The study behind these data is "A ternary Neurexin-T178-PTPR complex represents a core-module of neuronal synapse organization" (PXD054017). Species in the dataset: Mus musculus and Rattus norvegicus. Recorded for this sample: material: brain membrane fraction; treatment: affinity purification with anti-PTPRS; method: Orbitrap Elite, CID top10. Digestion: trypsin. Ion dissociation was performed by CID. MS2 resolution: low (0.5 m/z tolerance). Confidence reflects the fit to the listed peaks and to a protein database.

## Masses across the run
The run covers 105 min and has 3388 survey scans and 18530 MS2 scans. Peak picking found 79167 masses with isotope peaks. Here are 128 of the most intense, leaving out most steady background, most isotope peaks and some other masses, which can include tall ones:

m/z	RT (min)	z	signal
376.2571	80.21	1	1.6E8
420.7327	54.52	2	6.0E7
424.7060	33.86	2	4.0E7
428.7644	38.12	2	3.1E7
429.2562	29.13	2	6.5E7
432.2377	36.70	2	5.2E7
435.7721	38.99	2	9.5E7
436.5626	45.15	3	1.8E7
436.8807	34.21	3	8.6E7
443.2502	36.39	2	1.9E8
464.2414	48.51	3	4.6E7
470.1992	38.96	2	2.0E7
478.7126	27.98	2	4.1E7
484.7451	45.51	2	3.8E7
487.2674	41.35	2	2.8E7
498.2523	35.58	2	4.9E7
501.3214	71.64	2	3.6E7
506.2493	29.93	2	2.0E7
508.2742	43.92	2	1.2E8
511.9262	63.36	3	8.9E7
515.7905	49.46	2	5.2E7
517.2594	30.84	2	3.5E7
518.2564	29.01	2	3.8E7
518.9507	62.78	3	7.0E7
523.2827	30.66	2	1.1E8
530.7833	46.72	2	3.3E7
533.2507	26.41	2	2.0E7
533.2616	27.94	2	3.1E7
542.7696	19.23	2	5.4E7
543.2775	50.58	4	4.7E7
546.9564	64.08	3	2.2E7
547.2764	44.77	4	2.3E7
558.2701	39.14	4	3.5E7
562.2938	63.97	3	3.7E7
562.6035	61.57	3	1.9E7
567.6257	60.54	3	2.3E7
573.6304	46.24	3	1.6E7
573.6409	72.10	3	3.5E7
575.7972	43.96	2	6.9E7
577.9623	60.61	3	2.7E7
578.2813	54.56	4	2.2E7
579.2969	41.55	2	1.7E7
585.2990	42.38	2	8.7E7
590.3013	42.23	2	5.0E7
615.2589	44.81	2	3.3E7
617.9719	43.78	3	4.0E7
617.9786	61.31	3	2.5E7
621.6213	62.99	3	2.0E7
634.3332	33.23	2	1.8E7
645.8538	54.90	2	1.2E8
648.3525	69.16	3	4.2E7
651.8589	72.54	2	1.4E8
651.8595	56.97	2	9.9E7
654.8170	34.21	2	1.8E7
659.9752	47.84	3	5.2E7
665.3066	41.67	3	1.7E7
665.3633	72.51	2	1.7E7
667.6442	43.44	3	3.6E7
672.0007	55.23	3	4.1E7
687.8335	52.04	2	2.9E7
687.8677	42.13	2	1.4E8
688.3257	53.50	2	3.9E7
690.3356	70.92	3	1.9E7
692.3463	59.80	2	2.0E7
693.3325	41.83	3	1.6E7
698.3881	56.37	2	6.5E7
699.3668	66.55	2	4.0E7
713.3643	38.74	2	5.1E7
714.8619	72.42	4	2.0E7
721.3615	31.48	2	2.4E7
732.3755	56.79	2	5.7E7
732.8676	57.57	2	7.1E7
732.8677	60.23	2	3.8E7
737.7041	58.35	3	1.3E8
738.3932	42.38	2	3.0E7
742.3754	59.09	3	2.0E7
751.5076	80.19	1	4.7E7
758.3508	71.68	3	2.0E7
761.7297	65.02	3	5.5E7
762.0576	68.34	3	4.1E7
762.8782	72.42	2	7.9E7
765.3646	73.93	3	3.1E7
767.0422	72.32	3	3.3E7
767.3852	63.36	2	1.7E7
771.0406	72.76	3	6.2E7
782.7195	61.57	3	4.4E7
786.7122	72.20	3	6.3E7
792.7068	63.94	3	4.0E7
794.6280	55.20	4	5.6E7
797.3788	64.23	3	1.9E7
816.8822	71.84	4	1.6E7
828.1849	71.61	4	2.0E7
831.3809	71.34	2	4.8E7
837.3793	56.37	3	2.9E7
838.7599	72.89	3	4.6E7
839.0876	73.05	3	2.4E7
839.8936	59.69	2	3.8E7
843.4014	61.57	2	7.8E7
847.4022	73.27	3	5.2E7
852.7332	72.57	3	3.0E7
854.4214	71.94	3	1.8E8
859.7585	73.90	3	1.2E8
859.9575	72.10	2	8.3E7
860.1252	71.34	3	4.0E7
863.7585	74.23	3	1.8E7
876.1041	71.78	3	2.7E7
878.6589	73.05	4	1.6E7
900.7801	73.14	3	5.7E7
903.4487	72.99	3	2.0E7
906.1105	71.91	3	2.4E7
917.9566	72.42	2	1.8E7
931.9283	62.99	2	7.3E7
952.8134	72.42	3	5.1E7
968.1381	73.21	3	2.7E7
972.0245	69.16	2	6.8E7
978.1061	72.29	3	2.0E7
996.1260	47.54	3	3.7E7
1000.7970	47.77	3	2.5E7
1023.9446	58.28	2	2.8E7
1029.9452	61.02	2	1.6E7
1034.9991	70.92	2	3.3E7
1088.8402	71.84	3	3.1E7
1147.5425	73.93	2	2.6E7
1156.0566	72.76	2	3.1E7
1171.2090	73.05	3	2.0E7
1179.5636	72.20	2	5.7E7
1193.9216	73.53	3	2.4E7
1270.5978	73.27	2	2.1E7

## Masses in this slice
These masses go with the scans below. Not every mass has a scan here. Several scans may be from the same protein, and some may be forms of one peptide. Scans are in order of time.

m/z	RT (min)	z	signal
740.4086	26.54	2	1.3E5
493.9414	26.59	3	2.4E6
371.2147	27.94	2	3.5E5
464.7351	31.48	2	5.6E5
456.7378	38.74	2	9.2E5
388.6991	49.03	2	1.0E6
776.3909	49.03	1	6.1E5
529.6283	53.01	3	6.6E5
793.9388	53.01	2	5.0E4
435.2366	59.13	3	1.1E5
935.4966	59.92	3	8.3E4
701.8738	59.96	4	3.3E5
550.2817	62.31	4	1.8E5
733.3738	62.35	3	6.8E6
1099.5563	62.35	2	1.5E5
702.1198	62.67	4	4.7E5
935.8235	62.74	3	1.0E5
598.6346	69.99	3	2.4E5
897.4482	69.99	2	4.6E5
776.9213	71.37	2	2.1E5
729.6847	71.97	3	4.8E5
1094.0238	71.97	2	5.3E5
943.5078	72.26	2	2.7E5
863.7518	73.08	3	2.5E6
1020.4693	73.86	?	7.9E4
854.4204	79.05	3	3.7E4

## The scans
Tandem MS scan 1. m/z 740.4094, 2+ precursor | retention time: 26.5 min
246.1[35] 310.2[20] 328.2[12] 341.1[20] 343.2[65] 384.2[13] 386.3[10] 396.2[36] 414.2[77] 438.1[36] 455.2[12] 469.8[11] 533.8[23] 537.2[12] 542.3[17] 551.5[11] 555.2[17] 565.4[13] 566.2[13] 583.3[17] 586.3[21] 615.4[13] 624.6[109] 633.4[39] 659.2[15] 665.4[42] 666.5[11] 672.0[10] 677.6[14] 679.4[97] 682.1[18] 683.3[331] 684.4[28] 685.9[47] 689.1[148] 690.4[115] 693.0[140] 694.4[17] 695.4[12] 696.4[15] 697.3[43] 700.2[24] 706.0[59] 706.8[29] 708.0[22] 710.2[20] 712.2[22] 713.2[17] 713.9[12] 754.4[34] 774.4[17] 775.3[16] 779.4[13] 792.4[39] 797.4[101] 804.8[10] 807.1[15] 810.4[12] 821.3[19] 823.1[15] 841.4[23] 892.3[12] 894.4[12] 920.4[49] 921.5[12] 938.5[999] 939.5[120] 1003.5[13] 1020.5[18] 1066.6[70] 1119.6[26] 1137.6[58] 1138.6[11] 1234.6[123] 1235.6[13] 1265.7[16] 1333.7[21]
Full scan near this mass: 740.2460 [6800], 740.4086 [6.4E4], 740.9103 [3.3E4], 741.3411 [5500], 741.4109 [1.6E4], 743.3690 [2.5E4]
Assignment: TLQAKPSAPPQDVK
Conf.: very strong, 99%
From: Receptor-type tyrosine-protein phosphatase S (Ptprs, B0V2N1, Mus musculus)
Fragment ions: y9 at 938.5 | y6 at 683.3 | b12 at 1234.6 | y9 13C at 939.5 | y12-H2O^2 at 624.6 | b8 at 797.4 | b4 at 414.2 | y10 at 1066.6 | y11 at 1137.6 | y9-H2O at 920.4 | y6-H2O at 665.4 | y12^2 at 633.4 | b4-H2O at 396.2 | y2 at 246.1 | y7 at 754.4 | y6 13C at 684.4 | y8 at 841.4 | y10^2 at 533.8 | y5 at 586.3 | b13 at 1333.7 | b12 13C at 1235.6 | y11 13C at 1138.6 | y6-H2O 13C at 666.5

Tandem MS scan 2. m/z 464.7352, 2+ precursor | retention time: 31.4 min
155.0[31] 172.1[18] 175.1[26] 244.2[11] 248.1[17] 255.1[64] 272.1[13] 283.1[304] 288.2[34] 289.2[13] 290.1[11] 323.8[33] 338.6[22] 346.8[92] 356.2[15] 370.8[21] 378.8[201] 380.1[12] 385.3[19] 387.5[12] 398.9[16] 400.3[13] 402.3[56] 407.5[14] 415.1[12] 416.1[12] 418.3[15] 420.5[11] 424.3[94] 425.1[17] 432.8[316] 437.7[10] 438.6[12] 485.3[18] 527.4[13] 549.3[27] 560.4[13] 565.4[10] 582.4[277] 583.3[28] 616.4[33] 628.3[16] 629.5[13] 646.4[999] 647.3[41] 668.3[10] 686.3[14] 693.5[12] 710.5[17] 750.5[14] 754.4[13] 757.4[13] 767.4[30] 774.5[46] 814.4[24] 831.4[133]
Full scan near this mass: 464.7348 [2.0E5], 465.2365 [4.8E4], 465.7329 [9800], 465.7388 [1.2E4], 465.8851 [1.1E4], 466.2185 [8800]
Assignment: PGQPM(ox)NLR
Conf.: very strong, 99%
From: Receptor-type tyrosine-protein phosphatase S (Ptprs, B0V2N1, Mus musculus)
Fragment ions: y5 at 646.4 | b3 at 283.1 | y7 at 831.4 | a3 at 255.1 | y3 at 402.3 | y6 at 774.5 | y5 13C at 647.3 | y2 at 288.2 | y5^2 at 323.8 | b2 at 155.0 | y4 at 549.3 | y1 at 175.1 | y7-NH3 at 814.4

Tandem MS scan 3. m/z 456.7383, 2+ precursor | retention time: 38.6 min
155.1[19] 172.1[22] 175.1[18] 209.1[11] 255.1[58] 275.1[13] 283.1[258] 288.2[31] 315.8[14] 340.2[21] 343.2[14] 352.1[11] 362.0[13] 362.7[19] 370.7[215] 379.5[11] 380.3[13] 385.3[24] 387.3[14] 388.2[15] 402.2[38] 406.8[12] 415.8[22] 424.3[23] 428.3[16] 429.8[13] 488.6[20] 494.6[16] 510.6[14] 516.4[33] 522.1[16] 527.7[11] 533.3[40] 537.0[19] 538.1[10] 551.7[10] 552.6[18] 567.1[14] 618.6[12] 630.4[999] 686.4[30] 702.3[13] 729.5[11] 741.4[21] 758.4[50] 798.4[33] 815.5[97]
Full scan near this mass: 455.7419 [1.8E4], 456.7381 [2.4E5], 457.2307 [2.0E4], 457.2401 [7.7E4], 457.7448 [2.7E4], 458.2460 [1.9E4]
Relative to scan 2, this peptide measures about 15.99 Da lighter. The peaks in common include scan 2's b3, y2 and y3. Shifted by that mass: that scan's y4 to 533.3, y5 to 630.4, y6 to 758.4, y7 to 815.5.
Assignment: PGQPMNLR
Conf.: very strong, 99%
From: Receptor-type tyrosine-protein phosphatase S (Ptprs, B0V2N1, Mus musculus)
Fragment ions: y5 at 630.4 | b3 at 283.1 | y6-H2O^2 at 370.7 | y7 at 815.5 | a3 at 255.1 | y6 at 758.4 | y4 at 533.3 | y3 at 402.2 | y7-NH3 at 798.4 | y2 at 288.2 | y3-NH3 at 385.3 | y6-NH3 at 741.4

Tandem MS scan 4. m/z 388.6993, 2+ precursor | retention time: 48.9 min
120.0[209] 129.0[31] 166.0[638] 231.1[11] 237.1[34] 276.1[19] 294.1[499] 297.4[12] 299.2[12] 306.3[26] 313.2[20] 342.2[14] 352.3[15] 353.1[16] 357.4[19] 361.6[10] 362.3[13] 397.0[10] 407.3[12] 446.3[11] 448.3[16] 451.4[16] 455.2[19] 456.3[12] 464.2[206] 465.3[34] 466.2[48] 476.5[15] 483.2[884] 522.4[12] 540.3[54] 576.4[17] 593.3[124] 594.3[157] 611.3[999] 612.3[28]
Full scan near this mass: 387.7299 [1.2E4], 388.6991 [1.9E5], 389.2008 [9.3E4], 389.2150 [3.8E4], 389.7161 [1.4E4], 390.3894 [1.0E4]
Assignment: SPQGLGAF
Conf.: very strong, 99%
From: Receptor-type tyrosine-protein phosphatase S (Ptprs, B0V2N1, Mus musculus)
Fragment ions: b7 at 611.3 | b5 at 483.2 | y1 at 166.0 | y3 at 294.1 | Imm-F at 120.0 | y5 at 464.2 | b7-NH3 at 594.3 | b7-H2O at 593.3 | b6 at 540.3 | b5-NH3 at 466.2 | y2 at 237.1 | b7 13C at 612.3

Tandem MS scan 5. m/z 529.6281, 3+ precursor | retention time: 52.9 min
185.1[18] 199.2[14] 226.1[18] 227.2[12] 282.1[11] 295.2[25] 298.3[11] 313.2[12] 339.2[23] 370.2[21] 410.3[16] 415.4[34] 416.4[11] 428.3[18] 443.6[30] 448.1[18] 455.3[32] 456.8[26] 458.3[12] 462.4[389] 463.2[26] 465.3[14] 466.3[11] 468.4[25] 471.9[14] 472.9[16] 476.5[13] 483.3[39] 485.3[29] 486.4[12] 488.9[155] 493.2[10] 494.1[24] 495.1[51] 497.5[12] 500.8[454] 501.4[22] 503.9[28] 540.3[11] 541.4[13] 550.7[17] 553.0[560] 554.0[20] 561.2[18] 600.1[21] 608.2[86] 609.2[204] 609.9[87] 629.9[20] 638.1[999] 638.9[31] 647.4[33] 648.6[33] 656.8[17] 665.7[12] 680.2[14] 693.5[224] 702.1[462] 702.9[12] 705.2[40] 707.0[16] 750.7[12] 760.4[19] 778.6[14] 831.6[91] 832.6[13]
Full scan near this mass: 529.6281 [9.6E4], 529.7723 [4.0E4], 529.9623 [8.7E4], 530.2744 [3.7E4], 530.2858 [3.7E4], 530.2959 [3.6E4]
Assignment: SPQGLGAFTAVVRQR
Conf.: very strong, 99%
From: Receptor-type tyrosine-protein phosphatase S (Ptprs, B0V2N1, Mus musculus)
Fragment ions: y12^2 at 638.1 | y10^2 at 553.0 | y13^2 at 702.1 | y14^3 at 500.8 | y11^2 at 609.2 | y8^2 at 488.9 | b5 at 483.3 | y7^2 at 415.4 | a5 at 455.3 | b10-H2O^2 at 456.8 | y13^3 at 468.4 | b3-H2O at 295.2 | b4 at 370.2

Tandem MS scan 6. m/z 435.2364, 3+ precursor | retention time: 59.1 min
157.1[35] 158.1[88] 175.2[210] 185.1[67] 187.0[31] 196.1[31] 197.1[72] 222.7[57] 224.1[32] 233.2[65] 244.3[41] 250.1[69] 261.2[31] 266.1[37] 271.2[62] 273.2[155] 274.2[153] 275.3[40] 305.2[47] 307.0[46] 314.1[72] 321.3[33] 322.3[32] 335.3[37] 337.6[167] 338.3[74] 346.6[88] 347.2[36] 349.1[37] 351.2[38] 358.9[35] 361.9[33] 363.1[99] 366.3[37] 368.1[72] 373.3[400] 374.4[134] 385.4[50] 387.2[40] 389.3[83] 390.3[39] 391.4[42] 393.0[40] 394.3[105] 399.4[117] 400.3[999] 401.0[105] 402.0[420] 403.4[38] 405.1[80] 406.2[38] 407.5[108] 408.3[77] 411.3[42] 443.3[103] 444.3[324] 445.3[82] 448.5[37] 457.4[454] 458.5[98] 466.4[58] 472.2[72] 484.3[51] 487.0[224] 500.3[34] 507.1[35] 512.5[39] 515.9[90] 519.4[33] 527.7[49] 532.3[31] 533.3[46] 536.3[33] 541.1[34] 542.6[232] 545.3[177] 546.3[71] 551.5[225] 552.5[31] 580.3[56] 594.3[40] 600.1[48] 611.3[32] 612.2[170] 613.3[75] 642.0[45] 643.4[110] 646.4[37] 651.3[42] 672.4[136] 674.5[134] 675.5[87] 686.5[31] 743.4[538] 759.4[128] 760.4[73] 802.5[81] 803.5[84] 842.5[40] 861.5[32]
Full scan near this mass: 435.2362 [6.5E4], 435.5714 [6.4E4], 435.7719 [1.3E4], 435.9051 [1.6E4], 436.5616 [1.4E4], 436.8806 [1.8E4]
Assignment: SPQ(deam)GLGAFTAVVR
Conf.: strong, 95%
From: Receptor-type tyrosine-protein phosphatase S (Ptprs, B0V2N1, Mus musculus)
Fragment ions: b10-H2O^2 at 457.4 | y3 at 373.3 | y4 at 444.3 | y11-H2O^2 at 551.5 | y1 at 175.2 | y5 at 545.3 | b7 at 612.2 | y5^2 at 273.2 | y2 at 274.2 | y3 13C at 374.4 | b8 at 759.4 | b11^2 at 515.9 | y6^2 at 346.6 | y1-NH3 at 158.1 | y4 13C at 445.3 | y8-H2O at 802.5 | b7 13C at 613.3 | b8 13C at 760.4 | b3 at 314.1 | y5 13C at 546.3 | b2 at 185.1 | b5 at 484.3

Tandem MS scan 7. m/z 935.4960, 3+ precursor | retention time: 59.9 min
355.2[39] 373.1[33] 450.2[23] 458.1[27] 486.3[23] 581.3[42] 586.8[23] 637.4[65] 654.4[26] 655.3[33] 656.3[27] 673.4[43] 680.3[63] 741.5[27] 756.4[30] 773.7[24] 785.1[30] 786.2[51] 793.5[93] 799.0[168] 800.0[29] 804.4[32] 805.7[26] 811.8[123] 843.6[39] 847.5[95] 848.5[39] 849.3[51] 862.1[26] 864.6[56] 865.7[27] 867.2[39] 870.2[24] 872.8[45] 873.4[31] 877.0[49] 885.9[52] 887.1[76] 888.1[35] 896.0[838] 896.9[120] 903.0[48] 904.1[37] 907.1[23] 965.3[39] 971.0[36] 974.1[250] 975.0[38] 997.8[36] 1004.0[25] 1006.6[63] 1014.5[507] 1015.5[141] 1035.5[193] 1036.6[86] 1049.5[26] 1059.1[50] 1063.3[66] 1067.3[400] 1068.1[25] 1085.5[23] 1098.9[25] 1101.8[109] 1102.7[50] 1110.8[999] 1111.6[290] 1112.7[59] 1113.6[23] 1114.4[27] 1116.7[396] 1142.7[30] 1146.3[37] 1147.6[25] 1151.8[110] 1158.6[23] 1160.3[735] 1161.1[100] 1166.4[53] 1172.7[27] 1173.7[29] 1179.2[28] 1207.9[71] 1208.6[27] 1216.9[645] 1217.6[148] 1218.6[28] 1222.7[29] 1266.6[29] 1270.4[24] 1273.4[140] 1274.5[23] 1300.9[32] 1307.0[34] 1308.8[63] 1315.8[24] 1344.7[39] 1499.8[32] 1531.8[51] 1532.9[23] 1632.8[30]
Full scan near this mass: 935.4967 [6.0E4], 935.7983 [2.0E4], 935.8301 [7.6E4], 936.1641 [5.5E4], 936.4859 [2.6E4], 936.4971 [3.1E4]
Assignment: STAILVSWRPPPPETHNGALVGYSVR
Conf.: very strong, 99%
From: Receptor-type tyrosine-protein phosphatase S (Ptprs, B0V2N1, Mus musculus)
Fragment ions: y20^2 at 1110.8 | y17^2 at 896.0 | y21^2 at 1160.3 | y22^2 at 1216.9 | b9 at 1014.5 | y19^2 at 1067.3 | y18^2 at 974.1 | y10 at 1035.5 | y15^2 at 799.0 | b9 13C at 1015.5 | y23^2 at 1273.4 | y22^3 at 811.8 | y21-NH3^2 at 1151.8 | y20-H2O^2 at 1101.8 | y16^2 or y8-NH3 at 847.5 | y7 at 793.5 | y10 13C at 1036.6 | y24^2 at 1308.8 | y6 at 680.3 | b19^2 at 1006.6 | y8 at 864.6 | b14 at 1531.8 | y5 at 581.3 | b4-H2O at 355.2 | b18^2 at 971.0 | b4 at 373.1 | y14 at 1499.8 | b15 at 1632.8 | b23^2 at 1222.7 | y8 13C at 865.7 | b11 at 1208.6 | y11 at 1172.7 | b7-H2O at 654.4 | b25^2 at 1315.8 | b14 13C at 1532.9 | b5 at 486.3

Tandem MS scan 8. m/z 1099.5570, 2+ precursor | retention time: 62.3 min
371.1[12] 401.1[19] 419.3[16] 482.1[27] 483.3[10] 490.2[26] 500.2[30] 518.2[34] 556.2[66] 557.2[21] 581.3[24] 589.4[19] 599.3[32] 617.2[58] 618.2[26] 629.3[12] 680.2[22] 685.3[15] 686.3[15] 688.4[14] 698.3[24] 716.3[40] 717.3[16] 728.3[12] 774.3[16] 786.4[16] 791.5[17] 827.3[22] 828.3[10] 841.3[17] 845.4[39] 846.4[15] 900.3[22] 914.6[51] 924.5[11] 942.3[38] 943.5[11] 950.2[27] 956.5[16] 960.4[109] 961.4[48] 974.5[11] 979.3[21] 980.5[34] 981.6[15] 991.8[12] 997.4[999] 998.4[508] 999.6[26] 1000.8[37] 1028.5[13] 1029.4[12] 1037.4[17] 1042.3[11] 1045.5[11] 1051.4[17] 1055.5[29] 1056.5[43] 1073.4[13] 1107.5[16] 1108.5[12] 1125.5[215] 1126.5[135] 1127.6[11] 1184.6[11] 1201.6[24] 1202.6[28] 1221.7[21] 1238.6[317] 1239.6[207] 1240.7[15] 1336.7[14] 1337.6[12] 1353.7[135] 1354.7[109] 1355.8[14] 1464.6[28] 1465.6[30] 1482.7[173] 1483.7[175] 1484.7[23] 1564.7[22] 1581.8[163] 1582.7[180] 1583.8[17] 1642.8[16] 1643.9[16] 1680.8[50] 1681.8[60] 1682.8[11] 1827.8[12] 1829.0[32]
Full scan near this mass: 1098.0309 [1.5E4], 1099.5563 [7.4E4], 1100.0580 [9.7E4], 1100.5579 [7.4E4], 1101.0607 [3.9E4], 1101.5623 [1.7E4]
Assignment: PTTAFVVEDLKPNTEYAFR
Conf.: very strong, 99%
From: Receptor-type tyrosine-protein phosphatase S (Ptprs, B0V2N1, Mus musculus)
Fragment ions: y8 at 997.4 | y8 13C at 998.4 | y10 at 1238.6 | y9 at 1125.5 | y10 13C at 1239.6 | y13 13C at 1582.7 | y12 13C at 1483.7 | y12 at 1482.7 | y13 at 1581.8 | y9 13C at 1126.5 | y11 at 1353.7 | b9 at 960.4 | y11 13C at 1354.7 | y4 at 556.2 | y14 13C at 1681.8 | b6 at 617.2 | y15^2 at 914.6 | y14 at 1680.8 | b9 13C at 961.4 | b10-NH3 at 1056.5 | b7 at 716.3 | b8 at 845.4 | b9-H2O at 942.3 | b5 at 518.2 | y8-NH3 at 980.5 | b6-H2O at 599.3 | b5-H2O at 500.2 | y12-NH3 at 1465.6 | b10-H2O at 1055.5 | y12-H2O at 1464.6 | b6 13C at 618.2 | a5 at 490.2 | b7-H2O at 698.3 | b11 at 1201.6 | y13-NH3 at 1564.7 | y7 at 900.3 | b8-H2O at 827.3 | y4 13C at 557.2 | y10-NH3 at 1221.7 | y8-H2O at 979.3 | b7 13C at 717.3 | y6 at 786.4 | y5 at 685.3 | y8-NH3 13C at 981.6 | b8 13C at 846.4 | b9-H2O 13C at 943.5 | b8-H2O 13C at 828.3

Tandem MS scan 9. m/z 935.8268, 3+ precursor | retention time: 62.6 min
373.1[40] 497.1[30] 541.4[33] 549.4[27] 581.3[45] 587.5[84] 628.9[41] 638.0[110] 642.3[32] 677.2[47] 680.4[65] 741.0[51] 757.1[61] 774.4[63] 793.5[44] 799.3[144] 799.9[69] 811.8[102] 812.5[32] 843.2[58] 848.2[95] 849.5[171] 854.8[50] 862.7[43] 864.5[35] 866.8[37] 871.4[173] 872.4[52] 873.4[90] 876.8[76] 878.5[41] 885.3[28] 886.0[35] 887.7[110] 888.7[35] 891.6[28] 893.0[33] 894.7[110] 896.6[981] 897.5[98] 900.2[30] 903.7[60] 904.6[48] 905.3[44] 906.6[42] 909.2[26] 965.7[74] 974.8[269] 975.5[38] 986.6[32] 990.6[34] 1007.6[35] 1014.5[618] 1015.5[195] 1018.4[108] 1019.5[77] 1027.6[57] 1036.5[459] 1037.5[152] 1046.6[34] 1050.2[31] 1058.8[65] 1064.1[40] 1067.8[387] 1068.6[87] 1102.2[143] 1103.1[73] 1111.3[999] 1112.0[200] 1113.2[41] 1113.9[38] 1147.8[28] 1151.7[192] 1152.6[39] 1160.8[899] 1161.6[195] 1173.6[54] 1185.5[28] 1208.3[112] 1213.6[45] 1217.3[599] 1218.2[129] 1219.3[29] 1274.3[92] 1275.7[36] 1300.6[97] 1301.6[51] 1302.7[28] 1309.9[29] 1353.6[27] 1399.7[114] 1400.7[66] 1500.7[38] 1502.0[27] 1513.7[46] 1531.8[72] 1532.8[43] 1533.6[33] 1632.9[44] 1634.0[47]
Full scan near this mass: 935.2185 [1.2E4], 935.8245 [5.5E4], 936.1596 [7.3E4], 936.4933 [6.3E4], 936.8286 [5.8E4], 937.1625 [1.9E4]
Relative to scan 7, this peptide measures about 0.99 Da heavier. Shared peaks include scan 7's y5, y6, y7, y8, y15^2, y19^2, y22^2 and y22^3.
Assignment: STAILVSWRPPPPETHN(deam)GALVGYSVR
Conf.: strong, 95%
From: Receptor-type tyrosine-protein phosphatase S (Ptprs, B0V2N1, Mus musculus)
Fragment ions: y20^2 at 1111.3 | y17^2 at 896.6 | y21^2 at 1160.8 | b9 at 1014.5 | y22^2 at 1217.3 | y10 at 1036.5 | y19^2 at 1067.8 | y18^2 at 974.8 | b9 13C at 1015.5 | y21-H2O^2 at 1151.7 | y23^3 at 849.5 | y10 13C at 1037.5 | y15^2 at 799.3 | y20-H2O^2 at 1102.2 | y17-H2O^2 at 887.7 | y12^2 at 638.0 | y10-H2O at 1018.4 | y22^3 at 811.8 | y24-NH3^2 or y24-H2O^2 at 1300.6 | y16^2 at 848.2 | y24^3 at 873.4 | y11^2 at 587.5 | b14 at 1531.8 | y6 at 680.4 | y11 at 1173.6 | b15 13C at 1634.0 | y5 at 581.3 | b15 at 1632.9 | y7 at 793.5 | b14 13C at 1532.8 | b4 at 373.1 | y14 at 1500.7 | y8 at 864.5

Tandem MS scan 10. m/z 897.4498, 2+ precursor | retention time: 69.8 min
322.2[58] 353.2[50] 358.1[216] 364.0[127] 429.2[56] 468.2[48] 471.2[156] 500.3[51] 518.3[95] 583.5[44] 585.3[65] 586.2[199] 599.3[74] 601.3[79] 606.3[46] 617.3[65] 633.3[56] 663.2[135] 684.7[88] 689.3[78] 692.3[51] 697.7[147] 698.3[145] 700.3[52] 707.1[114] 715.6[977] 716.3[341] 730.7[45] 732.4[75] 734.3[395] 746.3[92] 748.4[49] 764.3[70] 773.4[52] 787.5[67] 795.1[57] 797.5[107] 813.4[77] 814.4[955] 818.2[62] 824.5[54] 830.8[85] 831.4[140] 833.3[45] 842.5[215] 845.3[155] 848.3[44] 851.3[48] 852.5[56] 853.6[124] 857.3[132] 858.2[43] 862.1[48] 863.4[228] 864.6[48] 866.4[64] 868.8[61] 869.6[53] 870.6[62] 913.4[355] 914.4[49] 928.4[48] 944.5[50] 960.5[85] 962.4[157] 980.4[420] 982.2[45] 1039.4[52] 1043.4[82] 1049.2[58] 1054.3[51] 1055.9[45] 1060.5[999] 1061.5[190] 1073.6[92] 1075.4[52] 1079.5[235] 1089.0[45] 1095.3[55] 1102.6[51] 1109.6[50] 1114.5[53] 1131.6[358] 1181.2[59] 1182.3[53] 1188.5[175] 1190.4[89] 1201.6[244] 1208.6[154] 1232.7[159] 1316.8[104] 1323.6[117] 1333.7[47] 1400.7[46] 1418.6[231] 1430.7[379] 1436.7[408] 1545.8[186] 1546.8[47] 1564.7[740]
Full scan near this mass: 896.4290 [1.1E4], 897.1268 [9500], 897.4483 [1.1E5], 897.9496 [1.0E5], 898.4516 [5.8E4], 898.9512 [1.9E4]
Assignment: TFDPTTAFVVEDLKPN
Conf.: very strong, 99%
From: Receptor-type tyrosine-protein phosphatase S (Ptprs, B0V2N1, Mus musculus)
Fragment ions: y9 at 1060.5 | y7 at 814.4 | b14 at 1564.7 | b9 at 980.4 | b13 at 1436.7 | b7 at 734.3 | y13 at 1430.7 | y10 at 1131.6 | y8 at 913.4 | b7-H2O at 716.3 | b10 at 1079.5 | b13-H2O at 1418.6 | b8-H2O at 863.4 | y3 at 358.1 | y5 at 586.2 | y9 13C at 1061.5 | y14 at 1545.8 | y11 at 1232.7 | b9-H2O at 962.4 | y4 at 471.2 | b11 at 1208.6 | y6-NH3 at 698.3 | b15^2 at 831.4 | b6 at 663.2 | b3 at 364.0 | b12 at 1323.6 | y7-NH3 at 797.5 | y9-NH3 at 1043.4 | y10-NH3 at 1114.5 | y14^2 at 773.4 | y8 13C at 914.4 | y12 at 1333.7

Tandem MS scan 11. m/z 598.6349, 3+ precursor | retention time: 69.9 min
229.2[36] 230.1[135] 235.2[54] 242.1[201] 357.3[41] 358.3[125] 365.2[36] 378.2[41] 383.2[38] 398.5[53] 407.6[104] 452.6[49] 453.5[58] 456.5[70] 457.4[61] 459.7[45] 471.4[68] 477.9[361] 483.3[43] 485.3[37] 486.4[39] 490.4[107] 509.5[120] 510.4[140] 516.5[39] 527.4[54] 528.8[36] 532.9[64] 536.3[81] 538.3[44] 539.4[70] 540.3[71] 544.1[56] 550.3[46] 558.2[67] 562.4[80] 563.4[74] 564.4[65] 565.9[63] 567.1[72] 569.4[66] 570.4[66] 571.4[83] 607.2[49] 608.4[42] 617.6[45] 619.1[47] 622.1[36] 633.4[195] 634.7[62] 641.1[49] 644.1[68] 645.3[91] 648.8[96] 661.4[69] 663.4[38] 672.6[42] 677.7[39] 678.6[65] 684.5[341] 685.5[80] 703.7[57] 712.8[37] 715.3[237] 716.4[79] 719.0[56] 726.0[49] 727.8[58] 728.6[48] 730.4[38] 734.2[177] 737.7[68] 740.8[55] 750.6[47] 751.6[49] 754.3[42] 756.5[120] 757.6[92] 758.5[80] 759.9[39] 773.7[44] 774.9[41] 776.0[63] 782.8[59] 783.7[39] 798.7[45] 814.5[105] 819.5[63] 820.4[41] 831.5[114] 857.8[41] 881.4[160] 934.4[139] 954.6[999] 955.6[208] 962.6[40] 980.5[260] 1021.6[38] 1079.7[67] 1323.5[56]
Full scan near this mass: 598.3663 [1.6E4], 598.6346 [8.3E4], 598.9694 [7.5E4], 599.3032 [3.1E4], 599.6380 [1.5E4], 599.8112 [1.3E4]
Same neutral mass as scan 10, at another charge and at about the same time. Recurring here: scan 10's b6, b7, b9, b12, b15^2, y3 and y7.
Assignment: TFDPTTAFVVEDLKPN
Conf.: very strong, 99%
From: Receptor-type tyrosine-protein phosphatase S (Ptprs, B0V2N1, Mus musculus)
Fragment ions: b9 at 980.5 | y6 at 715.3 | b7 at 734.2 | b8 at 881.4 | y2 at 230.1 | y3 at 358.3 | b15^2 at 831.5 | y7 at 814.5 | b6-H2O at 645.3 | b10^2 at 540.3 | b12 at 1323.5 | b6 at 663.4

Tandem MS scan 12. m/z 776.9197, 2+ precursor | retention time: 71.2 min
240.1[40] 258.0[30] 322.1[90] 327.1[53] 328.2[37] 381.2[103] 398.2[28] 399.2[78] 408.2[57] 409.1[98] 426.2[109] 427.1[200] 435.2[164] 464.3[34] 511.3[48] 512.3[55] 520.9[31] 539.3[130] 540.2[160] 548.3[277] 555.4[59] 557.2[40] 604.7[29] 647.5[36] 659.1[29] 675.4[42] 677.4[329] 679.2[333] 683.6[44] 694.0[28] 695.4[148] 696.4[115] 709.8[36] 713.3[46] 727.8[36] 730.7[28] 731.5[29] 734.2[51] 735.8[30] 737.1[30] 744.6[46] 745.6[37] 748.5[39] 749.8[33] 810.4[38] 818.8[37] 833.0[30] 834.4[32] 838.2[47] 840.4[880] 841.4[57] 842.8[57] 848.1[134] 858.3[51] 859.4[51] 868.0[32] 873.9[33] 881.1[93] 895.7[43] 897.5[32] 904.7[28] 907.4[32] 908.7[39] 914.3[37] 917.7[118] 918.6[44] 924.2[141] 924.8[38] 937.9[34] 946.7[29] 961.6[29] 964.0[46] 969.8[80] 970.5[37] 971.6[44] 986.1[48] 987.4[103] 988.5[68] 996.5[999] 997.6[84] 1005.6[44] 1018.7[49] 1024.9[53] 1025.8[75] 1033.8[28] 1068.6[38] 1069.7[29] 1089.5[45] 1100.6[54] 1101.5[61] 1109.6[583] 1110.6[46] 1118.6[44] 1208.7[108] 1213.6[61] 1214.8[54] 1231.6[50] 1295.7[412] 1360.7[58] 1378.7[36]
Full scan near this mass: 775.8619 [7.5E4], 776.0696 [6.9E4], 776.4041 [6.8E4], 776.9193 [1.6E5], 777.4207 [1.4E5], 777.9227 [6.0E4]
Assignment: QESVIK(fo)YELLFR
Conf.: strong, 90%
From: Receptor-type tyrosine-protein phosphatase S (Ptprs, B0V2N1, Mus musculus)
Fragment ions: y7 at 996.5 | y6 at 840.4 | y8 at 1109.6 | y10 at 1295.7 | y5 at 677.4 | y4 at 548.3 | b4-NH3 at 427.1 | y3 at 435.2 | b5-NH3 at 540.2 | b6-H2O at 695.4 | b5-H2O at 539.3 | b4-H2O at 426.2 | y9 at 1208.7 | b8-H2O at 987.4 | y2 at 322.1 | y7 13C at 997.6 | b9-NH3 at 1101.5 | b10-H2O at 1213.6 | b11-H2O at 1360.7 | y6 13C at 841.4 | b9-H2O at 1100.6 | b3-H2O at 327.1 | b7-NH3 at 859.4 | b10 at 1231.6 | y8 13C at 1110.6 | b6 at 713.3 | b8 at 1005.6 | b9 at 1118.6 | b2-H2O at 240.1 | b5 at 557.2 | b11 at 1378.7 | b2 at 258.0

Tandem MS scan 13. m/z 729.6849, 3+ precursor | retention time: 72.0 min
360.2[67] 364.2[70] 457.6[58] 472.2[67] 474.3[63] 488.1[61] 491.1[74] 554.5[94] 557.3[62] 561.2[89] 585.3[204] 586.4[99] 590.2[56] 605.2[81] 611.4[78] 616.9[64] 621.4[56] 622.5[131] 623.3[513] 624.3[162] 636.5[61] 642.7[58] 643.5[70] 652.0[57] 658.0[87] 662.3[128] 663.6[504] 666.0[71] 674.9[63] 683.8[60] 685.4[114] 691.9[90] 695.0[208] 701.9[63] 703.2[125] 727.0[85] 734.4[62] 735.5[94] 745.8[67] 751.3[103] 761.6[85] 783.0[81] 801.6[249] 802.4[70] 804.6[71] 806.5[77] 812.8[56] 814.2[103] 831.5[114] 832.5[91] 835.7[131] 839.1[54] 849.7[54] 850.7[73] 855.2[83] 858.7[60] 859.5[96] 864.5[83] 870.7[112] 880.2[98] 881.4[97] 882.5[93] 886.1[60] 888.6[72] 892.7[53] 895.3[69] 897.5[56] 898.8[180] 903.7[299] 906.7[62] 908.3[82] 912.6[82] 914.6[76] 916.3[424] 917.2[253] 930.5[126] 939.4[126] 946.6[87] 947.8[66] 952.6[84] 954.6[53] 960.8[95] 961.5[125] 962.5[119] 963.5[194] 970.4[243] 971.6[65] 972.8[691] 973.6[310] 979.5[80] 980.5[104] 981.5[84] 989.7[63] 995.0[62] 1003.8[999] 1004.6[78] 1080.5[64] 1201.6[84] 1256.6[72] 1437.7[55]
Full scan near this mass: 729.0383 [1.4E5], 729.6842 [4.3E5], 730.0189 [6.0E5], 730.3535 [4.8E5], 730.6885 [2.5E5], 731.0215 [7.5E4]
Against scan 10, the neutral mass is about 393.15 Da heavier. The peaks in common include scan 10's b3, b9 and b15^2. Shifted by that mass, divided by the ion's charge: scan 10's y3 to 751.3 (y6 here), y4 to 864.5 (y7 here), y5 to 979.5 (y8 here), y14^2 to 970.4 (y17^2 here).
Assignment: TFDPTTAFVVEDLKPNTEY
Conf.: very strong, 99%
From: Receptor-type tyrosine-protein phosphatase S (Ptprs, B0V2N1, Mus musculus)
Fragment ions: b18^2 at 1003.8 | y5 at 623.3 | y17^2 at 970.4 | y5 13C at 624.3 | b12^2 at 662.3 | b17^2 at 939.4 | b15^2 at 831.5 | b9 at 980.5 | y6 at 751.3 | y7 at 864.5 | y16^2 at 912.6 | b14^2 at 783.0 | y5-H2O or b11^2 at 605.2 | y8 at 979.5 | b16^2 at 888.6 | b3 at 364.2

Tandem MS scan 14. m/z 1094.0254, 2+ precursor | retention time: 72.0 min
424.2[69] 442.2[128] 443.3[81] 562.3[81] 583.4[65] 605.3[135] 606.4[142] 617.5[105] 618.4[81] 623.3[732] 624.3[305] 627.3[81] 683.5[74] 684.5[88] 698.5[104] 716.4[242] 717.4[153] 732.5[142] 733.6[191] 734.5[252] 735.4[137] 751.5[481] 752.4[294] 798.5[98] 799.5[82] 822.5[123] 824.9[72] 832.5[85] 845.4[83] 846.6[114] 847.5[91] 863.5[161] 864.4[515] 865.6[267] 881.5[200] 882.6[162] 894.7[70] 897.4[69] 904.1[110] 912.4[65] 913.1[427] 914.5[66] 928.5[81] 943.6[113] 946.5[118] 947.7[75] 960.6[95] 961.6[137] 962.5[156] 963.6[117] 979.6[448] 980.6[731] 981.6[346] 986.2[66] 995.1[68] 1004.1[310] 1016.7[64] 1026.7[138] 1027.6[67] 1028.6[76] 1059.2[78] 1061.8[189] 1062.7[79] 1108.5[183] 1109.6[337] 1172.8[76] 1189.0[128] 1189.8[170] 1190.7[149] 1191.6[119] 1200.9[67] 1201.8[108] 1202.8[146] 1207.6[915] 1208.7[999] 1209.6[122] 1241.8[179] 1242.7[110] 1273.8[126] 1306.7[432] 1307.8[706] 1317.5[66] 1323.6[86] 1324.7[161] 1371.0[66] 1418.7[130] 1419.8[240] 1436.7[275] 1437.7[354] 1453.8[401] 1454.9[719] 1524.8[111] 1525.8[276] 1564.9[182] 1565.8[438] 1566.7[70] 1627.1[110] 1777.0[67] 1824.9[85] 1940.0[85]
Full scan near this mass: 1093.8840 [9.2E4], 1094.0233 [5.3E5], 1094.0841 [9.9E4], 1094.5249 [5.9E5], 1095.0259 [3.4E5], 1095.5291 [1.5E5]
The same neutral mass as scan 13, in a different charge state and at about the same time. Recurring here: that scan's b9, y5, y6, y7, y8 and y16^2.
Assignment: TFDPTTAFVVEDLKPNTEY
Conf.: very strong, 99%
From: Receptor-type tyrosine-protein phosphatase S (Ptprs, B0V2N1, Mus musculus)
Fragment ions: b11 at 1208.7 | y10 at 1207.6 | y5 at 623.3 | b9 at 980.6 | y7 at 864.4 | y6 at 751.5 | y8 at 979.6 | y11 at 1306.7 | y12 at 1453.8 | b9 13C at 981.6 | y5 13C at 624.3 | y6 13C at 752.4 | b13 at 1436.7 | y7 13C at 865.6 | b7 at 734.5 | b7-H2O at 716.4 | b8 at 881.5 | y9 at 1108.5 | b14 at 1564.9 | b8-H2O at 863.5 | b9-H2O or y8-NH3 at 962.5 | y5-NH3 at 606.4 | b7 13C at 735.4 | y8-H2O at 961.6 | y5-H2O at 605.3 | b13-H2O at 1418.7 | b11 13C at 1209.6 | y7-H2O at 846.6 | y13 at 1524.8 | b12 at 1323.6 | b5 at 562.3 | y16^2 at 912.4

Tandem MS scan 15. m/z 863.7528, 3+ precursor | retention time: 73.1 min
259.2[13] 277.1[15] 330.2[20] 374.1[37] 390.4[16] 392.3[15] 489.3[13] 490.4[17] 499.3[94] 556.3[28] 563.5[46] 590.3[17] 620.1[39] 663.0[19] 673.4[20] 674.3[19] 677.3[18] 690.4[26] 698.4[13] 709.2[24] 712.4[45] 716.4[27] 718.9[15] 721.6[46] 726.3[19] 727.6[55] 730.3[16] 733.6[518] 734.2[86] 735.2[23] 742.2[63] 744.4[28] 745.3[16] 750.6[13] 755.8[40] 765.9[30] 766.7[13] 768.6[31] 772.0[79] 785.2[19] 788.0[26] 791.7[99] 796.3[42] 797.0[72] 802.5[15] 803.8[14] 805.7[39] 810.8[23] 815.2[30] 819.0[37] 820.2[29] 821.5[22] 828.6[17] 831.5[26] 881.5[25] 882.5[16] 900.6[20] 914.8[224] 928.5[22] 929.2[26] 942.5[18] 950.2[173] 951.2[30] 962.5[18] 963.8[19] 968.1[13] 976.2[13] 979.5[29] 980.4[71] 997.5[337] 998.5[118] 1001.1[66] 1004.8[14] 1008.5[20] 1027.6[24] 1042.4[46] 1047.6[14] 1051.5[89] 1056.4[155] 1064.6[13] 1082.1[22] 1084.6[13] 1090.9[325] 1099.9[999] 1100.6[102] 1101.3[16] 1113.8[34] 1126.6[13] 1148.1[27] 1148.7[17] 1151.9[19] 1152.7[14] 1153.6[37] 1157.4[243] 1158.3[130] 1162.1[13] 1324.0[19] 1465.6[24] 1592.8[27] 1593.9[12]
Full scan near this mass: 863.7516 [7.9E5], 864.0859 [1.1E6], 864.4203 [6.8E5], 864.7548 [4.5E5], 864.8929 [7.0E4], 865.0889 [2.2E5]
Relative to scan 8, the neutral mass is about 391.14 Da heavier. Recurring here: that scan's y4, y8 and y15^2. Shifted by that mass: that scan's b6 to 1008.5 (b9 here), b11 to 1592.8 (b14 here).
Assignment: (fo)-TFDPTTAFVVEDLKPNTEYAFR
Conf.: weak, 55%
Close rivals: T(fo)FDPTTAFVVEDLKPNTEYAFR, very weak, 35%; none of these, very weak, 10%
From: Receptor-type tyrosine-protein phosphatase S (Ptprs, B0V2N1, Mus musculus)
Fragment ions for the leading candidate: y19^2 at 1099.9 | y8 at 997.5 | y20^2 at 1157.4 | y15^2 at 914.8 | y16^2 at 950.2 | y8 13C at 998.5 | y13^2 at 791.7 | y8^2 at 499.3 | y18^2 at 1051.5 | a7 at 734.2 | b14^2 at 797.0 | y9^2 at 563.5 | y10^2 at 620.1 | b3-H2O at 374.1 | y8-H2O at 979.5 | y4 at 556.3 | b7-H2O at 744.4 | b14 at 1592.8 | b9 at 1008.5 | b6-H2O at 673.4 | b7-H2O 13C at 745.3 | b14 13C at 1593.9

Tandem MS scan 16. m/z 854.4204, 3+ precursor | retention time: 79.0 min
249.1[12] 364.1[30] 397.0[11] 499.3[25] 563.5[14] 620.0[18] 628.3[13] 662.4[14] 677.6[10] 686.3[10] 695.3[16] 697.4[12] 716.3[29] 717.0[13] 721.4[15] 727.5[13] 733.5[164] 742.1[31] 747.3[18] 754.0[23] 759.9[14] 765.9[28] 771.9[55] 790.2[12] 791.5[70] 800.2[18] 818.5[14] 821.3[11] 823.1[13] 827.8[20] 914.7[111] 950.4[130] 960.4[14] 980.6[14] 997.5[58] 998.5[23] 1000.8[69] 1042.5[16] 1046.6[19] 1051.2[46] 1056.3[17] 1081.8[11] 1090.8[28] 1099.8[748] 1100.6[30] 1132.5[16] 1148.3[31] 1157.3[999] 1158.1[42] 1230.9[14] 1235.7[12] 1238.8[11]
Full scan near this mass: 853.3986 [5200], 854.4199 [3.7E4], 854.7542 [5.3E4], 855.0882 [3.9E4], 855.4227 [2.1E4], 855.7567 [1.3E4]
Compared with scan 13, this peptide measures about 374.21 Da heavier. Recurring here: scan 13's b3. Moved by the same mass, divided by the ion's charge: that scan's y5 to 997.5 (y8 here), y16^2 to 1099.8 (y19^2 here), y17^2 to 1157.3 (y20^2 here).
Assignment: TFDPTTAFVVEDLKPNTEYAFR
Conf.: very strong, 99%
From: Receptor-type tyrosine-protein phosphatase S (Ptprs, B0V2N1, Mus musculus)
Fragment ions: y20^2 at 1157.3 | y19^2 at 1099.8 | y19^3 or y12-NH3^2 at 733.5 | y16^2 at 950.4 | y15^2 at 914.7 | y13^2 at 791.5 | y17^2 at 1000.8 | y8 at 997.5 | y20^3 at 771.9 | y18^2 at 1051.2 | y12^2 at 742.1 | b3 at 364.1 | b7-H2O at 716.3 | y19-H2O^2 at 1090.8 | y8^2 at 499.3 | y8 13C at 998.5

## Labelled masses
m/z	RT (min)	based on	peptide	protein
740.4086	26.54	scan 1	TLQAKPSAPPQDVK	Ptprs
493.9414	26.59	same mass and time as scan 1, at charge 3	TLQAKPSAPPQDVK	Ptprs
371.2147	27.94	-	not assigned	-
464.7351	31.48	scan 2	PGQPM(ox)NLR	Ptprs
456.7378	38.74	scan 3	PGQPMNLR	Ptprs
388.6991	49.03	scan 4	SPQGLGAF	Ptprs
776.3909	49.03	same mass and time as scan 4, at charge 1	SPQGLGAF	Ptprs
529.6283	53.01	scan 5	SPQGLGAFTAVVRQR	Ptprs
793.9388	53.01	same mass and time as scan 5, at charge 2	SPQGLGAFTAVVRQR	Ptprs
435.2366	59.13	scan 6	SPQ(deam)GLGAFTAVVR	Ptprs
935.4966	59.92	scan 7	STAILVSWRPPPPETHNGALVGYSVR	Ptprs
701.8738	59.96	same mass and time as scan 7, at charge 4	STAILVSWRPPPPETHNGALVGYSVR	Ptprs
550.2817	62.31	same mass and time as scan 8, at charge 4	PTTAFVVEDLKPNTEYAFR	Ptprs
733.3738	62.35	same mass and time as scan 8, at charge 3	PTTAFVVEDLKPNTEYAFR	Ptprs
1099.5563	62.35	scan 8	PTTAFVVEDLKPNTEYAFR	Ptprs
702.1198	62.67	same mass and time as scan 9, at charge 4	STAILVSWRPPPPETHN(deam)GALVGYSVR	Ptprs
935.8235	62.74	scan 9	STAILVSWRPPPPETHN(deam)GALVGYSVR	Ptprs
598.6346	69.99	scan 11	TFDPTTAFVVEDLKPN	Ptprs
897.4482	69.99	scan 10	TFDPTTAFVVEDLKPN	Ptprs
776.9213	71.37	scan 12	QESVIK(fo)YELLFR	Ptprs
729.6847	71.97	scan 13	TFDPTTAFVVEDLKPNTEY	Ptprs
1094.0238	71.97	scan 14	TFDPTTAFVVEDLKPNTEY	Ptprs
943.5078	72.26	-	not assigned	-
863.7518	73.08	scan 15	(fo)-TFDPTTAFVVEDLKPNTEYAFR (site uncertain)	Ptprs
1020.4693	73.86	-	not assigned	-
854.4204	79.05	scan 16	TFDPTTAFVVEDLKPNTEYAFR	Ptprs

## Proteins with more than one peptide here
- Scans 1, 2, 3, 4, 5, 6, 7, 8, 9, 10, 11, 12, 13, 14, 15 and 16: 11 peptides of Receptor-type tyrosine-protein phosphatase S (Ptprs, B0V2N1, Mus musculus). These scans cover residues 512-519, 537-548, 559-580, 585-613 and 619-644 of its 1907 residues.